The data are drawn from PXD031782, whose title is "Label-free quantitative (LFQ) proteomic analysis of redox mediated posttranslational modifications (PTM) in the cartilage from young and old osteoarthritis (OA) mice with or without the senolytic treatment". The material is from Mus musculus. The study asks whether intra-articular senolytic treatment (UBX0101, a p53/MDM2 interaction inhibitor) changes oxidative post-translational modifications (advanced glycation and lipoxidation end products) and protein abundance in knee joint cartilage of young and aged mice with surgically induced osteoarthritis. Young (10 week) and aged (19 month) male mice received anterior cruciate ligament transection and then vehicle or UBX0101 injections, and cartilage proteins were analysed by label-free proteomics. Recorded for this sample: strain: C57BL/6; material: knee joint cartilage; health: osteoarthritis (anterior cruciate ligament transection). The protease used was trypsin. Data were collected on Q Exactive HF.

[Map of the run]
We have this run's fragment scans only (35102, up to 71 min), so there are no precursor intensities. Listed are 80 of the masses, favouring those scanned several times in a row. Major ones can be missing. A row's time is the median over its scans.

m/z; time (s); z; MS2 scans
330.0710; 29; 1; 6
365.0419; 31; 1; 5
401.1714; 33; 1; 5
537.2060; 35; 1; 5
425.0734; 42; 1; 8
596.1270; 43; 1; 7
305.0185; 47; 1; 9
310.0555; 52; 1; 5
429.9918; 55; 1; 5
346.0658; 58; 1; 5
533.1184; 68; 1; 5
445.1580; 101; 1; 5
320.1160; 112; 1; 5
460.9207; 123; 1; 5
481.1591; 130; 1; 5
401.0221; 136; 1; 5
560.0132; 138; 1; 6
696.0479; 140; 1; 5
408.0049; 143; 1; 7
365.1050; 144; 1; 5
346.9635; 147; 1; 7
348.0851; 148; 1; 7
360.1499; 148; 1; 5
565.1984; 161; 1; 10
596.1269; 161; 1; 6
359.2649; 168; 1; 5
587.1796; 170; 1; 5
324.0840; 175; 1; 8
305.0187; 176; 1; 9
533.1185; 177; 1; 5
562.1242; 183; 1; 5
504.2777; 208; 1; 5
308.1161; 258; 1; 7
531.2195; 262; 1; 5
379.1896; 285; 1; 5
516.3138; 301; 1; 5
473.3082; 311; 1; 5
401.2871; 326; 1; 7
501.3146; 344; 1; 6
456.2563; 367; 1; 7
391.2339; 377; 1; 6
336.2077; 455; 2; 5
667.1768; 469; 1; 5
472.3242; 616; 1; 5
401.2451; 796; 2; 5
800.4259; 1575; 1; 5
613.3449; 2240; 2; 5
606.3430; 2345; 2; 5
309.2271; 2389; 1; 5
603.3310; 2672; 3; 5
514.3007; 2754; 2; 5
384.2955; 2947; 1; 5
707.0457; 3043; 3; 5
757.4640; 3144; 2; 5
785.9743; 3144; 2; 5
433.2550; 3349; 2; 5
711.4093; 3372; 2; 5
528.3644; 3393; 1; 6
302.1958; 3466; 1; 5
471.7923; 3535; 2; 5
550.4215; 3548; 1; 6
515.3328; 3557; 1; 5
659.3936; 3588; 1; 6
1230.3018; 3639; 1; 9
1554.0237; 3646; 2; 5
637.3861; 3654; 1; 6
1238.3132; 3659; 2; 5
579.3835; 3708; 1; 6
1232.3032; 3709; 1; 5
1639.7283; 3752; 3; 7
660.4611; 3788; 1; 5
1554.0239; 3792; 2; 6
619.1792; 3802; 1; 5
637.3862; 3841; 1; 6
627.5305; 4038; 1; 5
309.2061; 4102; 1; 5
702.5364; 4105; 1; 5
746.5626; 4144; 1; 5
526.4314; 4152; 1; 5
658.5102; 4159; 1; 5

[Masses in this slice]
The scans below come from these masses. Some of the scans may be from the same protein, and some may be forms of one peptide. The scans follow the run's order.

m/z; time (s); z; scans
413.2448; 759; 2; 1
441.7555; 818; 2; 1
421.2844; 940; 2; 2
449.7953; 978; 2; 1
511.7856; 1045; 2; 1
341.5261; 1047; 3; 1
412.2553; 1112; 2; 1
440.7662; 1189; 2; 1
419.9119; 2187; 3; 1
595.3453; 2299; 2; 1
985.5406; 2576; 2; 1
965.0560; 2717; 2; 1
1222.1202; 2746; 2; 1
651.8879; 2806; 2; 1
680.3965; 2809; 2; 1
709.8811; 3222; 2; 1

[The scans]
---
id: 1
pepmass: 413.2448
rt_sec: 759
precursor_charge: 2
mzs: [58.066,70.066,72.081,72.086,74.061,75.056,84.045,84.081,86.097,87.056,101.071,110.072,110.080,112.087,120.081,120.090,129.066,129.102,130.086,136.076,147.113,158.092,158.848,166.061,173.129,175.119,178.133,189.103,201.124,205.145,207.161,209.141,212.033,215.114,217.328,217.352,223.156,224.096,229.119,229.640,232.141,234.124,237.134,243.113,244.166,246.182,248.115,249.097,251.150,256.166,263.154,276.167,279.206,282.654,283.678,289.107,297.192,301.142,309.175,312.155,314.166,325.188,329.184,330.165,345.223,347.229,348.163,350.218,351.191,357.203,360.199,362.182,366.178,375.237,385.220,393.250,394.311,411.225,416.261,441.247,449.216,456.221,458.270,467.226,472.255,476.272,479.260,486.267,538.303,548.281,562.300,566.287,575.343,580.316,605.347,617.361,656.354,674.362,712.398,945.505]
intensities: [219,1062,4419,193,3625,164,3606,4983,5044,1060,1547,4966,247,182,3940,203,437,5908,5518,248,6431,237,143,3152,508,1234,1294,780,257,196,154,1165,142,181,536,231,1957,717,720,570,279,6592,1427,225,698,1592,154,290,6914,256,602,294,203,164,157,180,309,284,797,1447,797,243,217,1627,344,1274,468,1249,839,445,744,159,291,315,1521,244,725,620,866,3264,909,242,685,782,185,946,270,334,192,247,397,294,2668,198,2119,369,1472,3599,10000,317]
Annotation: 72.08: imm V, 74.06: imm T, 84.05: imm E-H2O, 84.08: imm K-NH3, 86.10: imm L/I, 110.07: imm H, 129.10: y1-H2O+, 130.09: y1-NH3+, 147.11: y1+, 173.13: TV-CO internal, 201.12: TV internal, 209.14: HV-CO internal, 223.16: a2+, 229.12: VE internal, 237.13: HV internal, 246.18: y2+, 251.15: b2+, 312.16: VET-H2O internal, 330.17: VET internal, 347.23: y3+, 350.22: b3+, 366.18: HVE internal, 467.23: HVET internal, 476.27: y4+, 479.26: b4+, 562.30: b5-H2O+, 575.34: y5+, 580.32: b5+, 712.40: y6+
Suggested sequence: LHVETVK (confidence 0.99)
Protein: Titin (Ttn, A2ASS6)

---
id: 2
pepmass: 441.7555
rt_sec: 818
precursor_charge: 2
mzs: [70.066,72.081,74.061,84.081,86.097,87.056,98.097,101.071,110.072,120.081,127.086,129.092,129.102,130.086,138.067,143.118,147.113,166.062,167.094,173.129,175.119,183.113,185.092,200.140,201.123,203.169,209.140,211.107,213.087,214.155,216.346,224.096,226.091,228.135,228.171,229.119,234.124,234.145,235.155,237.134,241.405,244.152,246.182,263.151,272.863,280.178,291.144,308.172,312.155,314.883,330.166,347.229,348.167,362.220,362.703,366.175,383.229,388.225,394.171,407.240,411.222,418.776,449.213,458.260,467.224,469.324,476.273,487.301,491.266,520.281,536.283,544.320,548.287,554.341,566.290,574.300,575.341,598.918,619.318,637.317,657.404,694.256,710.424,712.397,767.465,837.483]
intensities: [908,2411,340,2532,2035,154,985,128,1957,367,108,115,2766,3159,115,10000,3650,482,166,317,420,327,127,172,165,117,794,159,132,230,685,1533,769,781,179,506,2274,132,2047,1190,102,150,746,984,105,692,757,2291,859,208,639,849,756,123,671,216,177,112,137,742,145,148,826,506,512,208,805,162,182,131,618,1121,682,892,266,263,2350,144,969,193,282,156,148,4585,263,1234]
Against scan 1, this peptide measures about 57.02 Da heavier. The peaks in common include scan 1's y1+, y2+, y3+, y4+, y5+ and y6+. Moved by the same mass: scan 1's b2+ to 308.17, b3+ to 407.24, b4+ to 536.28.
Annotation: 72.08: imm V, 74.06: imm T, 84.08: imm K-NH3, 86.10: imm L/I, 110.07: imm H, 129.10: y1-H2O+, 130.09: y1-NH3+, 143.12: a1+, 147.11: y1+, 173.13: TV-CO internal, 183.11: TV-H2O internal, 201.12: TV internal, 209.14: HV-CO internal, 211.11: VE-H2O internal, 228.17: y2-H2O+, 229.12: VE internal, 237.13: HV internal, 246.18: y2+, 280.18: a2+, 308.17: b2+, 312.16: VET-H2O internal, 330.17: VET internal, 347.23: y3+, 348.17: HVE-H2O internal, 366.18: HVE internal, 407.24: b3+, 458.26: y4-H2O+, 467.22: HVET internal, 476.27: y4+, 536.28: b4+, 575.34: y5+, 619.32: b5-H2O+, 712.40: y6+
Suggested sequence: [Carbamidomethyl]-LHVETVK (confidence 0.90)
Protein: Titin (Ttn, A2ASS6)

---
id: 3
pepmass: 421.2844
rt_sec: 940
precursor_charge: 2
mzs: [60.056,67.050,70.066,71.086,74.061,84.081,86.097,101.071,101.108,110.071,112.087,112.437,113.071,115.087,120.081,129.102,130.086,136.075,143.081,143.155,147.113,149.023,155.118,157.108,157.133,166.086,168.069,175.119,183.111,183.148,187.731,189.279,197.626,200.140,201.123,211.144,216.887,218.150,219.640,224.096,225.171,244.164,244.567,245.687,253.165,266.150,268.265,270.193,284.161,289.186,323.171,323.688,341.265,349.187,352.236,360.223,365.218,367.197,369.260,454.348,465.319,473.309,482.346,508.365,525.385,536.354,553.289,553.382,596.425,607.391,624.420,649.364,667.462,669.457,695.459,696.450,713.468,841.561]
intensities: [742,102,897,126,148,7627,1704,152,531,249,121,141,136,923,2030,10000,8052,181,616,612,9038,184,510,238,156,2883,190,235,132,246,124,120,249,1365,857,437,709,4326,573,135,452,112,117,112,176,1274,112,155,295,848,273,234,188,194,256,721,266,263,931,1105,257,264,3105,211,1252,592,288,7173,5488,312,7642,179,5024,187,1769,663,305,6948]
Annotation: 84.08: imm K-NH3, 86.10: imm L/I, 101.11: imm K, 112.09: imm R-NH3, 115.09: AA-CO internal, 129.10: y1-H2O+, 130.09: y1-NH3+, 143.08: AA internal, 147.11: y1+, 200.14: y2-H2O+, 201.12: y2-NH3+, 218.15: y2+, 253.17: b2-NH3+, 270.19: b2+, 289.19: y3+, 341.27: a3+, 352.24: b3-NH3+, 360.22: y4+, 369.26: b3+, 454.35: a4+, 465.32: b4-NH3+, 473.31: y5+, 482.35: b4+, 525.39: a5+, 536.35: b5-NH3+, 553.38: b5+, 596.43: a6+, 607.39: b6-NH3+, 624.42: b6+, 667.46: a7+, 695.46: b7+, 841.56: precursor+
Suggested sequence: RLVIAAAK (confidence 0.90) / RIVIAAAK (confidence 0.05)
Protein: Titin (Ttn, A2ASS6) (or a close relative)

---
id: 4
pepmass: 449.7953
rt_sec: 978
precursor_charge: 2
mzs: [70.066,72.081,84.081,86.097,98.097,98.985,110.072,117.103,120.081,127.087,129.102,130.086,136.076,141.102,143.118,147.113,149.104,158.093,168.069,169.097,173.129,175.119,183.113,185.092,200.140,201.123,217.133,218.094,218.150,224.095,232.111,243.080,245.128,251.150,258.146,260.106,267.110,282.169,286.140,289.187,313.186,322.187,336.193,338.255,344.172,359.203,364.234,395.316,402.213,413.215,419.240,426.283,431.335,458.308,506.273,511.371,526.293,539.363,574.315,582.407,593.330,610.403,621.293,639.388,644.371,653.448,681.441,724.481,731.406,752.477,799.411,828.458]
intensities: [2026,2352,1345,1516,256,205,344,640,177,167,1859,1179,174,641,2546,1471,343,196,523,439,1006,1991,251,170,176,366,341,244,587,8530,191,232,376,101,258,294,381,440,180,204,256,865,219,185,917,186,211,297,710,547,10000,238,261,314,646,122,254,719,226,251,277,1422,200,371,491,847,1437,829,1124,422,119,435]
Annotation: 72.08: imm V, 84.08: imm K-NH3, 86.10: imm L/I, 129.10: y1-H2O+, 130.09: y1-NH3+, 147.11: y1+, 200.14: y2-H2O+, 201.12: y2-NH3+, 218.15: y2+, 289.19: y3+, 426.28: b3+, 511.37: a4+, 539.36: b4+, 582.41: a5+, 610.40: b5+, 653.45: a6+, 681.44: b6+, 724.48: a7+, 752.48: b7+
Suggested sequence: [Carbamidomethyl]-RLVIAAAK (confidence 0.50)
Protein: Titin (Ttn, A2ASS6) (or a close relative), if the peptide is right

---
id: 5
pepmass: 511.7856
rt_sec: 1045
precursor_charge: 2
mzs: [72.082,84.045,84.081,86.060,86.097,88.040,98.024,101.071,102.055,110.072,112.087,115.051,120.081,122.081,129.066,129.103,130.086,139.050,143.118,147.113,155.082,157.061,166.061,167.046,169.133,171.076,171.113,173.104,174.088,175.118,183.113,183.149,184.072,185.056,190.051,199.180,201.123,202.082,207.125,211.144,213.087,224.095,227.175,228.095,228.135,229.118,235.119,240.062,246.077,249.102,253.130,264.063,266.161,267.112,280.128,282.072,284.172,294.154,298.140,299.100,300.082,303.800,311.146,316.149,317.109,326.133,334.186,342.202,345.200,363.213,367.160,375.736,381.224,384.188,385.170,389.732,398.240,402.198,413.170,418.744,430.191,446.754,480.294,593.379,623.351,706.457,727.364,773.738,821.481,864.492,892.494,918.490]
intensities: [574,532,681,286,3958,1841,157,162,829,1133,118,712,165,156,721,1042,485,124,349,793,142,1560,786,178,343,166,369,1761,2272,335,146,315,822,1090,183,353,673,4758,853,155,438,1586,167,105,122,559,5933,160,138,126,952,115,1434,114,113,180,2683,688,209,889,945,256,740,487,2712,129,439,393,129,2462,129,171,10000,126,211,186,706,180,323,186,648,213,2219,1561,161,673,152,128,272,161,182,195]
Annotation: 72.08: imm V, 84.08: imm K-NH3, 86.10: imm L/I, 88.04: imm D, 110.07: imm H, 129.10: y1-H2O+, 130.09: y1-NH3+, 147.11: y1+, 174.09: a2+, 184.07: b2-H2O+, 185.06: b2-NH3+, 199.18: II-CO internal, 201.12: DI-CO internal, 202.08: b2+, 207.13: PH-CO internal, 227.18: II internal, 229.12: DI internal, 235.12: PH internal, 266.16: y2-H2O+, 284.17: y2+, 298.14: SDI-H2O internal, 299.10: b3-H2O+, 300.08: b3-NH3+, 316.15: SDI internal, 317.11: b3+, 334.19: VPH internal, 342.20: DII internal, 363.21: y3-H2O+, 381.22: y3+, 402.20: a4+, 413.17: b4-NH3+, 430.19: b4+, 480.29: y4+, 593.38: y5+, 706.46: y6+, 821.48: y7+
Suggested sequence: NSDIIVPHK (confidence 0.99)
Protein: Titin (Ttn, A2ASS6)

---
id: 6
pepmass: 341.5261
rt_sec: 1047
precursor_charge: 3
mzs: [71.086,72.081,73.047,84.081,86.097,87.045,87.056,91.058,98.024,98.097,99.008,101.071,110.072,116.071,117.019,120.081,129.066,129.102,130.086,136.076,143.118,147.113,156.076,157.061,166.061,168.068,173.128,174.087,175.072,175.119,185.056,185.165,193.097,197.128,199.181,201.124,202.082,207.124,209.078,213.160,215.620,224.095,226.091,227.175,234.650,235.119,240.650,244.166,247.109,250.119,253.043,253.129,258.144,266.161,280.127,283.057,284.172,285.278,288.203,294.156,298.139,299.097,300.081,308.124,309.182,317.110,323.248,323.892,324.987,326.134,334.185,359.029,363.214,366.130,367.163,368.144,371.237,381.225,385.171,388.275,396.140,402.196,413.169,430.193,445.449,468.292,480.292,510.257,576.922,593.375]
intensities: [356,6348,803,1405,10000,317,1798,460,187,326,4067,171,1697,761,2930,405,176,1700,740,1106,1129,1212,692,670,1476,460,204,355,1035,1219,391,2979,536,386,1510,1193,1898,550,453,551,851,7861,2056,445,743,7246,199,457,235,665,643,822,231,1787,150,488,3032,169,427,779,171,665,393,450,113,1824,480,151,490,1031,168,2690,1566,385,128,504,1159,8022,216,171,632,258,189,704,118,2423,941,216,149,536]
Same neutral mass as scan 5, in a different charge state and at about the same time. Recurring here: scan 5's b2+, b3+, b4+, y1+, y2+, y3+, y4+ and y5+.
Annotation: 72.08: imm V, 84.08: imm K-NH3, 86.10: imm L/I, 87.06: a1+, 110.07: imm H, 129.10: y1-H2O+, 130.09: y1-NH3+, 147.11: y1+, 174.09: a2+, 185.06: b2-NH3+, 202.08: b2+, 240.65: y4++, 266.16: y2-H2O+, 284.17: y2+, 299.10: b3-H2O+, 300.08: b3-NH3+, 317.11: b3+, 334.19: VPH internal, 363.21: y3-H2O+, 381.23: y3+, 402.20: a4+, 413.17: b4-NH3+, 430.19: b4+, 480.29: y4+, 593.38: y5+
Suggested sequence: NSDIIVPHK (confidence 0.99)
Protein: Titin (Ttn, A2ASS6)

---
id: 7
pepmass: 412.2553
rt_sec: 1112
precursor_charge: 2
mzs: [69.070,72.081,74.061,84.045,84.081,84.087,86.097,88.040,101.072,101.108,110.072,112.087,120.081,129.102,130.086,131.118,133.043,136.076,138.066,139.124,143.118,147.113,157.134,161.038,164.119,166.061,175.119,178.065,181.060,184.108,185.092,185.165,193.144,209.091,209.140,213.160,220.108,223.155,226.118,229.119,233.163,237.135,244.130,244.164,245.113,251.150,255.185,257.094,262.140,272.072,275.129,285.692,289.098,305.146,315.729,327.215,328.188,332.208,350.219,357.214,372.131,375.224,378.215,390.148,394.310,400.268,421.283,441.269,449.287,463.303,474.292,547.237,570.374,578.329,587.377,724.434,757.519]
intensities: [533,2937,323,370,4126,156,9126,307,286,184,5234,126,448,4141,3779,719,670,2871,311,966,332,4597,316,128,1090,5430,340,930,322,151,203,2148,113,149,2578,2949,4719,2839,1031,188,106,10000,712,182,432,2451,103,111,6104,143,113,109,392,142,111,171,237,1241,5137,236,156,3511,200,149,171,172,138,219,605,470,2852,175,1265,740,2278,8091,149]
Annotation: 72.08: imm V, 84.08: imm K-NH3, 86.10: imm L/I, 88.04: imm D, 101.11: imm K, 110.07: imm H, 129.10: y1-H2O+, 130.09: y1-NH3+, 147.11: y1+, 185.17: IV-CO internal, 209.14: a2+, 213.16: IV internal, 223.16: HI-CO internal, 229.12: ID internal, 237.14: b2+, 244.13: y2-H2O+, 245.11: y2-NH3+, 251.15: HI internal, 262.14: y2+, 328.19: VID internal, 332.21: b3-H2O+, 350.22: b3+, 357.21: y3-H2O+, 375.22: y3+, 441.27: IVID internal, 449.29: b4+, 463.30: HIVI internal, 474.29: y4+, 587.38: y5+, 724.43: y6+
Suggested sequence: VHIVIDK (confidence 0.99)
Protein: Titin (Ttn, A2ASS6)

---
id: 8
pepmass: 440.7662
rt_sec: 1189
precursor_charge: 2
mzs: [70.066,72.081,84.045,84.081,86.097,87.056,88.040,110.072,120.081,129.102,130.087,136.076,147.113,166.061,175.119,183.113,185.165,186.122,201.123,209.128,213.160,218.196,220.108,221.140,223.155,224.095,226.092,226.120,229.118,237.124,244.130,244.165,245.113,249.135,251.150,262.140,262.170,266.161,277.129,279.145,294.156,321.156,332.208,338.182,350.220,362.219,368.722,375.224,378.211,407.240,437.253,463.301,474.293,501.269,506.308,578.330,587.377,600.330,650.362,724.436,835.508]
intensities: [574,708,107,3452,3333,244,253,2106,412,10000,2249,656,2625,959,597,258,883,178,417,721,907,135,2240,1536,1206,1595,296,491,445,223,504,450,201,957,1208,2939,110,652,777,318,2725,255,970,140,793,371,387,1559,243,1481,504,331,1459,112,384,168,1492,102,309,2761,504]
Compared with scan 7, the neutral mass is about 57.02 Da heavier. Shared peaks include scan 7's y1+, y2+, y3+, y4+, y5+ and y6+. Moved by the same mass: that scan's b2+ to 294.16, b3+ to 407.24, b4+ to 506.31.
Annotation: 72.08: imm V, 84.08: imm K-NH3, 86.10: imm L/I, 88.04: imm D, 110.07: imm H, 129.10: a1+, 130.09: y1-NH3+, 147.11: y1+, 185.17: IV-CO internal, 201.12: ID-CO internal, 213.16: IV internal, 223.16: HI-CO internal, 229.12: ID internal, 244.13: y2-H2O+, 245.11: y2-NH3+, 251.15: HI internal, 262.14: y2+, 266.16: a2+, 294.16: b2+, 350.22: HIV internal, 375.22: y3+, 407.24: b3+, 463.30: HIVI internal, 474.29: y4+, 506.31: b4+, 587.38: y5+, 724.44: y6+
Suggested sequence: [Carbamidomethyl]-VHIVIDK (confidence 0.90)
Protein: Titin (Ttn, A2ASS6)

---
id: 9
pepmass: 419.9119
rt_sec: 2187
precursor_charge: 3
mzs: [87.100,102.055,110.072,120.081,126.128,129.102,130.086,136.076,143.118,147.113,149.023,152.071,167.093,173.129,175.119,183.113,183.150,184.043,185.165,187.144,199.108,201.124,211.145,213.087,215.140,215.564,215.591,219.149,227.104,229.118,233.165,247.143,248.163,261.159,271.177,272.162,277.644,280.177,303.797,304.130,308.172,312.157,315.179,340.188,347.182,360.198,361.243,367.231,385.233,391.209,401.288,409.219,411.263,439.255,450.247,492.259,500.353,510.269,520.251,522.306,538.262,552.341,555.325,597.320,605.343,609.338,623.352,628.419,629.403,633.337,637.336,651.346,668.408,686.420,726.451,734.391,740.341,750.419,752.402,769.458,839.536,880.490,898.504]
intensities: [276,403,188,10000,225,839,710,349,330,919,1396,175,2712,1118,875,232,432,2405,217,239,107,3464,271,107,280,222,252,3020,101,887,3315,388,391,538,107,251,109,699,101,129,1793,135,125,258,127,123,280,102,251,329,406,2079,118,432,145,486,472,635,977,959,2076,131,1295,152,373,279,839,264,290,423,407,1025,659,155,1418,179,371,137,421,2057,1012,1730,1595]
Annotation: 102.06: imm E, 110.07: imm H, 120.08: imm F, 129.10: y1-H2O+, 130.09: y1-NH3+, 147.11: y1+, 233.17: a2+, 248.16: y2+, 261.16: b2+, 361.24: y3+, 385.23: y6++, 391.21: TLH[Carbamidomethyl]-H2O internal, 409.22: TLH[Carbamidomethyl] internal, 522.31: TLH[Carbamidomethyl]I internal, 538.26: ETLH[Carbamidomethyl] internal, 555.33: y4+, 668.41: y5+, 769.46: y6+, 880.49: y7-H2O+, 898.50: y7+
Suggested sequence: LFVETLH[Carbamidomethyl]ITK (confidence 0.90)
Protein: Titin (Ttn, A2ASS6)

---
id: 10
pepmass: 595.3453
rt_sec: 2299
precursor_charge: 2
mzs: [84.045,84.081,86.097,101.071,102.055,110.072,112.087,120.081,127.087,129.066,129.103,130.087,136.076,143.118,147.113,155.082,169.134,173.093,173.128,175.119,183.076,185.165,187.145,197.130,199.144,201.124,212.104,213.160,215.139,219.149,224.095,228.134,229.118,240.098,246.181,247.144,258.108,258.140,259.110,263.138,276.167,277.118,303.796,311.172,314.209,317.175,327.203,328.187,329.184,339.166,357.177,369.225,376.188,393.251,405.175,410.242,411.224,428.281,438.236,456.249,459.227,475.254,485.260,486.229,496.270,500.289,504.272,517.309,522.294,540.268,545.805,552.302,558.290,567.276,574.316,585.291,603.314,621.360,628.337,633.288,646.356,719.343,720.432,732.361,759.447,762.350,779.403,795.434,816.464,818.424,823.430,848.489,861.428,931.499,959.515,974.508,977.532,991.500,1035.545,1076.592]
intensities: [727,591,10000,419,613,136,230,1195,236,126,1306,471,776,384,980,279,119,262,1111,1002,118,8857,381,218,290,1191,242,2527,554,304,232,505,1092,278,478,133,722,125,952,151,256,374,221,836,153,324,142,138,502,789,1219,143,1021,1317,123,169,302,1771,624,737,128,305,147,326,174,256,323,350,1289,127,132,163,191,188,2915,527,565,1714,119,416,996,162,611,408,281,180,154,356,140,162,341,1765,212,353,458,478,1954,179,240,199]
Annotation: 84.05: imm E-H2O, 84.08: imm K-NH3, 86.10: imm L/I, 101.07: GA-CO internal, 102.06: imm E, 120.08: imm F, 129.07: GA internal, 129.10: y1-H2O+, 130.09: y1-NH3+, 147.11: y1+, 185.17: a2+, 199.14: VV internal, 201.12: VE-CO internal, 213.16: b2+, 219.15: FV-CO internal, 228.13: GAV internal, 229.12: VE internal, 240.10: EGA-H2O internal, 246.18: y2+, 247.14: FV internal, 258.11: EGA internal, 259.11: EF-H2O internal, 277.12: EF internal, 314.21: a3+, 327.20: GAVV internal, 328.19: VVE internal, 357.18: VEGA internal, 376.19: VEF internal, 393.25: y3+, 475.25: VVEF internal, 522.29: y4+, 621.36: y5+, 720.43: y6+, 848.49: y8+, 959.52: y9-H2O+, 977.53: y9+, 1076.59: y10+
Suggested sequence: IVEGAVVEFVK (confidence 0.99)
Protein: Titin (Ttn, A2ASS6)

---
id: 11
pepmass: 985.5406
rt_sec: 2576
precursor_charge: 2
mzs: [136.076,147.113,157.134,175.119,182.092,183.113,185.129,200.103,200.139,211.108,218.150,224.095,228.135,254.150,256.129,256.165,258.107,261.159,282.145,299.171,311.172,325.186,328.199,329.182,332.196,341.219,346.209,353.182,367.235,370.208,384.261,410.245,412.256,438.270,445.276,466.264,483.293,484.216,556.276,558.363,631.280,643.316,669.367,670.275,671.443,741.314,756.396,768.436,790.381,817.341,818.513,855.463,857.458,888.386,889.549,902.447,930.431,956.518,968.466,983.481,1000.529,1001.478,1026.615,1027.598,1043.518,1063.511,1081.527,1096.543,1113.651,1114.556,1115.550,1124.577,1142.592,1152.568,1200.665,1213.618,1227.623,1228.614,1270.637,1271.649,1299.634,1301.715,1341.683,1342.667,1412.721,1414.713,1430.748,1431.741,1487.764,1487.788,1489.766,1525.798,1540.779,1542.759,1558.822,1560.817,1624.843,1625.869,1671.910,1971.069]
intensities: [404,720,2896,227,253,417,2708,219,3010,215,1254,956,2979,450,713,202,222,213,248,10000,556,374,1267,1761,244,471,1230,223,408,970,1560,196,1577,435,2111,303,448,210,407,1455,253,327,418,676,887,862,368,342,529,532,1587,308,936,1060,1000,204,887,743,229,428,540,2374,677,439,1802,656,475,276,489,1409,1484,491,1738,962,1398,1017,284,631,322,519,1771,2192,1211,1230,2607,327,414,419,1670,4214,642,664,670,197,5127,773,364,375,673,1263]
Annotation: 147.11: y1+, 157.13: a2+, 185.13: b2+, 200.10: QA internal, 200.14: y2-H2O+, 218.15: y2+, 228.14: IN internal, 258.11: AGE internal, 261.16: FL internal, 282.15: b3-NH3+, 299.17: b3+, 328.20: y3-H2O+, 329.18: y3-NH3+, 332.20: AFL internal, 341.22: INI internal, 346.21: y3+, 384.26: a4+, 412.26: b4+, 445.28: y4+, 466.26: b5-NH3+, 483.29: b5+, 558.36: y5+, 671.44: y6+, 818.51: y7+, 889.55: y8+, 1026.62: y9+, 1063.51: b11-H2O+, 1081.53: b11+, 1113.65: y10+, 1124.58: a12+, 1152.57: b12+, 1200.67: y11+, 1299.63: b13+, 1301.72: y12+, 1412.72: b14+, 1430.75: y13+, 1431.74: y13+ M+1, 1487.79: y14+, 1525.80: b15+, 1558.82: y15+, 1671.91: y16+
Suggested sequence: AINIAGETSSHAFLLVQAK (confidence 0.99)
Protein: Titin (Ttn, A2ASS6)

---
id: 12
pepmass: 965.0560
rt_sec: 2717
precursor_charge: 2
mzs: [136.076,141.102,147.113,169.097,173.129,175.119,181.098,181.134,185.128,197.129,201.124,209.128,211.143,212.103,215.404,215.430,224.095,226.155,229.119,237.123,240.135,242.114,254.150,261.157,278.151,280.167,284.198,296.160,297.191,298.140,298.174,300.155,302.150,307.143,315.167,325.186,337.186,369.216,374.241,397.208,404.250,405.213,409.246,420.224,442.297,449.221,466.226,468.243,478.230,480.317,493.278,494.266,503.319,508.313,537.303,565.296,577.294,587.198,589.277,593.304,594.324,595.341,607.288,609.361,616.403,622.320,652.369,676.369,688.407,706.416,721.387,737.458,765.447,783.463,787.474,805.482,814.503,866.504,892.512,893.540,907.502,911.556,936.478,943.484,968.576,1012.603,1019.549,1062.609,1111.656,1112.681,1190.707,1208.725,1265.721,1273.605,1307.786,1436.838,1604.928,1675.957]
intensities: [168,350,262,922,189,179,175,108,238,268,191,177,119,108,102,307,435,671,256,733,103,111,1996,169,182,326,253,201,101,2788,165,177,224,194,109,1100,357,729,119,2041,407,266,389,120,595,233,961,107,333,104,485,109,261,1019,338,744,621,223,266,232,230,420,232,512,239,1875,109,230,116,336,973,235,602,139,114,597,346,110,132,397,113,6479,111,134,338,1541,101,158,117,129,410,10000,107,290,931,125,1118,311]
Annotation: 141.10: PA-CO internal, 147.11: y1+, 169.10: PA internal, 173.13: VT-CO internal, 197.13: VP internal, 201.12: VT internal, 226.16: a2+, 229.12: EV internal, 240.14: APA internal, 254.15: b2+, 278.15: TPP-H2O internal, 280.17: PVT-H2O internal, 296.16: TPP internal, 297.19: a3+, 298.14: PAE internal, 298.17: PVT internal, 300.16: AEV internal, 325.19: b3+, 337.19: PAPA internal, 397.21: PAEV internal, 404.25: y4+, 409.25: PPTL internal, 466.23: PAPAE internal, 493.28: b5+, 503.32: y5+, 508.31: PPTLV internal, 565.30: PAPAEV internal, 594.32: a6+, 595.34: PPTLVS internal, 616.40: y6+, 622.32: b6+, 721.39: b7+, 814.50: y8+, 893.54: y9-H2O+, 911.56: y9+, 1012.60: y10+, 1190.71: y12-H2O+, 1208.73: y12+, 1307.79: y13+, 1436.84: y14+, 1604.93: y16+, 1675.96: y17+
Suggested sequence: [Carbamidomethyl]-VPAPAEVPVTPPTLVSGLK (confidence 0.75)
Protein: Titin (Ttn, A2ASS6), if the peptide is right

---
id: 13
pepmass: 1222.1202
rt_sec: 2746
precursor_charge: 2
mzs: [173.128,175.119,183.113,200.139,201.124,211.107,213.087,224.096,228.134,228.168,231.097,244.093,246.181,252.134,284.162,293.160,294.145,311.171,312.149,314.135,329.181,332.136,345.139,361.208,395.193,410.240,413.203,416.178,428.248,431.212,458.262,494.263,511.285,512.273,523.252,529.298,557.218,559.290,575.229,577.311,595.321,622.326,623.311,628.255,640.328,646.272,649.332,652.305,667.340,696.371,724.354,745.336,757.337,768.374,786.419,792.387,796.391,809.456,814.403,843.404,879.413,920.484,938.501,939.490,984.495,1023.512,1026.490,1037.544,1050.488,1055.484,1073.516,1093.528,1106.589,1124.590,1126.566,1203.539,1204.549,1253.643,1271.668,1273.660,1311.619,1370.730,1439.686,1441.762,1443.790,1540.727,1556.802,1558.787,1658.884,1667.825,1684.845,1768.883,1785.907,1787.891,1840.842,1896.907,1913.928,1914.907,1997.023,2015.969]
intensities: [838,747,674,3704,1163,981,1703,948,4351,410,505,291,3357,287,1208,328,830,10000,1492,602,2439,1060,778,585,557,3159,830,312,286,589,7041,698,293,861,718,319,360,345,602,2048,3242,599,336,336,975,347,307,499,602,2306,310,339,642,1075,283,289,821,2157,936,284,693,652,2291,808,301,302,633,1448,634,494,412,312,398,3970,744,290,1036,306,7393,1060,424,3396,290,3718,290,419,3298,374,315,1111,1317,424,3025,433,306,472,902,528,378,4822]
Annotation: 173.13: TV-CO internal, 183.11: TV-H2O internal, 200.14: a2+, 201.12: TV internal, 211.11: b2-NH3+, 213.09: PD internal, 228.13: b2+, 231.10: TE internal, 244.09: QD internal, 246.18: y2+, 311.17: b3-H2O+, 329.18: b3+, 345.14: TQD internal, 361.21: y3+, 410.24: b4-H2O+, 416.18: TQDA internal, 428.25: b4+, 431.21: TVTE internal, 458.26: y4+, 511.29: b5-H2O+, 512.27: b5-NH3+, 529.30: b5+, 577.31: y5-H2O+, 595.32: y5+, 640.33: b6-H2O+, 696.37: y6+, 809.46: y7+, 920.48: y8-H2O+, 938.50: y8+, 984.50: b18-H2O++, 1037.54: y9+, 1055.48: b10-H2O+, 1073.52: b10+, 1106.59: y10-H2O+, 1124.59: y10+, 1253.64: y11-H2O+, 1271.67: y11+, 1370.73: y12+, 1441.76: y13+, 1556.80: y14+, 1667.83: y15-NH3+, 1684.85: y15+, 1768.88: y16-NH3+, 1785.91: y16+, 1896.91: y17-H2O+, 1914.91: y17+, 2015.97: y18+
Suggested sequence: NLTVTETQDAVFSVELTHPDVK (confidence 0.99)
Protein: Titin (Ttn, A2ASS6)

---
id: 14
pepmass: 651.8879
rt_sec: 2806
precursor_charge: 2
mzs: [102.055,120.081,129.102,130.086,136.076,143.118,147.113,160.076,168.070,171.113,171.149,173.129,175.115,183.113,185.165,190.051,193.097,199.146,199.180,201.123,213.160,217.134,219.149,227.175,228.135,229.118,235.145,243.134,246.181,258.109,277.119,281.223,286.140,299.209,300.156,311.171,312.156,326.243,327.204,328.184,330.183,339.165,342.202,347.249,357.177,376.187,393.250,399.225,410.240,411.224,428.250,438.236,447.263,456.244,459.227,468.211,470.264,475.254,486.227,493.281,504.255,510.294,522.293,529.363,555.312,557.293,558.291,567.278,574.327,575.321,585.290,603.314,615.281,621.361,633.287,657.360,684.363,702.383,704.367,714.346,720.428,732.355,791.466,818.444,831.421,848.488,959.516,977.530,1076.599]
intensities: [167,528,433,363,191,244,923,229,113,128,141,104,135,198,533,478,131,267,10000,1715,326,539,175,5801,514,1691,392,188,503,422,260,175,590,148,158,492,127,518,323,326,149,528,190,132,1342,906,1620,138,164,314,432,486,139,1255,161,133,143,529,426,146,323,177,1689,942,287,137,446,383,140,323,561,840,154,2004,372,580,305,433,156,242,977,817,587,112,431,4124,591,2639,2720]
Compared with scan 10, this peptide measures about 113.09 Da heavier. Shared peaks include scan 10's y2+, y3+, y4+, y5+, y6+, y8+, y9+ and y10+. Shifted by that mass: that scan's b2+ to 326.24 (b3+ here).
Annotation: 102.06: imm E, 120.08: imm F, 129.10: y1-H2O+, 130.09: y1-NH3+, 143.12: AV-CO internal, 147.11: y1+, 171.11: AV internal, 171.15: VV-CO internal, 185.17: IV-CO internal, 199.15: VV internal, 199.18: a2+, 201.12: VE-CO internal, 213.16: IV internal, 227.18: b2+, 228.14: GAV internal, 229.12: VE internal, 246.18: y2+, 258.11: EGA internal, 277.12: EF internal, 286.14: VEG internal, 326.24: b3+, 327.20: GAVV internal, 328.18: VVE internal, 342.20: IVE internal, 357.18: VEGA internal, 376.19: VEF internal, 393.25: y3+, 399.23: IVEG internal, 475.25: VVEF internal, 522.29: y4+, 621.36: y5+, 720.43: y6+, 791.47: y7+, 848.49: y8+, 959.52: y9-H2O+, 977.53: y9+, 1076.60: y10+
Suggested sequence: LIVEGAVVEFVK (confidence 0.99)
Protein: Titin (Ttn, A2ASS6)

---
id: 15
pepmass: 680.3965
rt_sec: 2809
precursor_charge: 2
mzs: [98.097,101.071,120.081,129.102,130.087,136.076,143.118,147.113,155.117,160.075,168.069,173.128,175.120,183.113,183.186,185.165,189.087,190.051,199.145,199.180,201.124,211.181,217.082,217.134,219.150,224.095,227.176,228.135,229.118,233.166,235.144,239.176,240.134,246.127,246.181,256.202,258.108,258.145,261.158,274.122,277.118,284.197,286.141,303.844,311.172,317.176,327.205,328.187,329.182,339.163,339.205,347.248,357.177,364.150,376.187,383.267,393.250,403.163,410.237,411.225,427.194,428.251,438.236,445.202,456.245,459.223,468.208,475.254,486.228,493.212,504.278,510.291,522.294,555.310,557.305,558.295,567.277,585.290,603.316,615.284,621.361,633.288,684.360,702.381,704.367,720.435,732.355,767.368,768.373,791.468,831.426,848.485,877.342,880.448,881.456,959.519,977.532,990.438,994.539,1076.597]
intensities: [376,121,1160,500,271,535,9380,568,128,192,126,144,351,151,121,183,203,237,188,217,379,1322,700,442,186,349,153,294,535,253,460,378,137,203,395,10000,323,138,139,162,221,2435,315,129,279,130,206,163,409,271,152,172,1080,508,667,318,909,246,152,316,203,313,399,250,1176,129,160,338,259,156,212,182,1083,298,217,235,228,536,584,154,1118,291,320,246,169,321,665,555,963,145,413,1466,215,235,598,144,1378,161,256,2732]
Compared with scan 14, the neutral mass is about 57.02 Da heavier. Recurring here: scan 14's y3+, y4+, y5+, y6+, y7+, y8+, y9+ and y10+. Shifted by that mass: that scan's b2+ to 284.20, b3+ to 383.27.
Annotation: 120.08: imm F, 129.10: y1-H2O+, 130.09: y1-NH3+, 143.12: a1+, 147.11: y1+, 199.15: VV internal, 201.12: VE-CO internal, 228.14: GAV internal, 229.12: VE internal, 246.18: y2+, 256.20: a2+, 258.11: EGA internal, 277.12: EF internal, 284.20: b2+, 286.14: VEG internal, 327.21: GAVV internal, 328.19: VVE internal, 357.18: VEGA internal, 376.19: VEF internal, 383.27: b3+, 393.25: y3+, 475.25: VVEF internal, 504.28: y4-H2O+, 522.29: y4+, 621.36: y5+, 720.44: y6+, 791.47: y7+, 848.49: y8+, 959.52: y9-H2O+, 977.53: y9+, 1076.60: y10+
Suggested sequence: [Carbamidomethyl]-LIVEGAVVEFVK (confidence 0.70)
Protein: Titin (Ttn, A2ASS6), if the peptide is right

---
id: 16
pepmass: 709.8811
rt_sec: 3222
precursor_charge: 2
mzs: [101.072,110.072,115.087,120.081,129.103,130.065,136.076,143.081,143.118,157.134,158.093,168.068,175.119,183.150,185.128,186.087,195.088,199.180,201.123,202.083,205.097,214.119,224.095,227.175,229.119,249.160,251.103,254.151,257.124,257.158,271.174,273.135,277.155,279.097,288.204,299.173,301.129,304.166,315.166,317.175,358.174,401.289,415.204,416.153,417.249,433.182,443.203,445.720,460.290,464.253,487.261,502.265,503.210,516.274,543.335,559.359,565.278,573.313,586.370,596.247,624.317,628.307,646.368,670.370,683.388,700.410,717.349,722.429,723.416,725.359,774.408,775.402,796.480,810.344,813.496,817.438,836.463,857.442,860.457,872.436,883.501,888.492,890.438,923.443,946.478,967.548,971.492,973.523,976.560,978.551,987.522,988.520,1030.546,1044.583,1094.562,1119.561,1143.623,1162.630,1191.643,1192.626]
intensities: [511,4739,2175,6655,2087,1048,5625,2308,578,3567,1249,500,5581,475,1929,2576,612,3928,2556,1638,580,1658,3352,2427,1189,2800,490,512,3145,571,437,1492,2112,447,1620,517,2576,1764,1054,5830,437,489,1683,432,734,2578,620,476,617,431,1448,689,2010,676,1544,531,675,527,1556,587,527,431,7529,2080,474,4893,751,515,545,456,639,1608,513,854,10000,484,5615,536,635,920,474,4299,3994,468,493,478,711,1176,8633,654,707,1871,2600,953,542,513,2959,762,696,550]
Annotation: 101.07: imm Q, 115.09: a1+, 136.08: imm Y, 143.08: b1+, 158.09: y1-NH3+, 175.12: y1+, 257.12: b2+, 271.17: y2-NH3+, 288.20: y2+, 299.17: GQL internal, 401.29: y3+, 415.20: a3+, 443.20: b3+, 573.31: y9-NH3++, 586.37: y5+, 683.39: y6-NH3+, 700.41: y6+, 813.50: y7+, 976.56: y8+, 1162.63: y9+
Suggested sequence: [Carbamyl]-VNWYLNGQLIR (confidence 0.90)
Protein: Titin (Ttn, A2ASS6)

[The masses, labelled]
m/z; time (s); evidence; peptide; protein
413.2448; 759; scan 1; LHVETVK; Ttn
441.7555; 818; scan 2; [Carbamidomethyl]-LHVETVK; Ttn
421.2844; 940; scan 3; RLVIAAAK; Ttn (or a close relative)
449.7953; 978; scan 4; [Carbamidomethyl]-RLVIAAAK (only a guess); Ttn (or a close relative), if the peptide is right
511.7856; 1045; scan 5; NSDIIVPHK; Ttn
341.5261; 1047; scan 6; NSDIIVPHK; Ttn
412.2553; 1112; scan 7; VHIVIDK; Ttn
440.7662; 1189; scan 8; [Carbamidomethyl]-VHIVIDK; Ttn
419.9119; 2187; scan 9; LFVETLH[Carbamidomethyl]ITK; Ttn
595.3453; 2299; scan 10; IVEGAVVEFVK; Ttn
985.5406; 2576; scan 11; AINIAGETSSHAFLLVQAK; Ttn
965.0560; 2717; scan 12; [Carbamidomethyl]-VPAPAEVPVTPPTLVSGLK (uncertain); Ttn, if the peptide is right
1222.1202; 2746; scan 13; NLTVTETQDAVFSVELTHPDVK; Ttn
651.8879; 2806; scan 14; LIVEGAVVEFVK; Ttn
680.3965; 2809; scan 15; [Carbamidomethyl]-LIVEGAVVEFVK (uncertain); Ttn, if the peptide is right
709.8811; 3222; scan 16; [Carbamyl]-VNWYLNGQLIR; Ttn

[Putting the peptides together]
- Scans 1, 2, 3, 5, 6, 7, 8, 9, 10, 11, 13, 14 and 16: 10 peptides of Titin (Ttn, A2ASS6). These scans cover residues 1598-1606, 1878-1888, 2159-2177, 2266-2277, 2407-2413, 2681-2688, 2721-2742, 2796-2802 and 2883-2892 of its 35213 residues. 1 of the peptides could also come from a close relative. Scans 4, 12 and 15 may belong here too.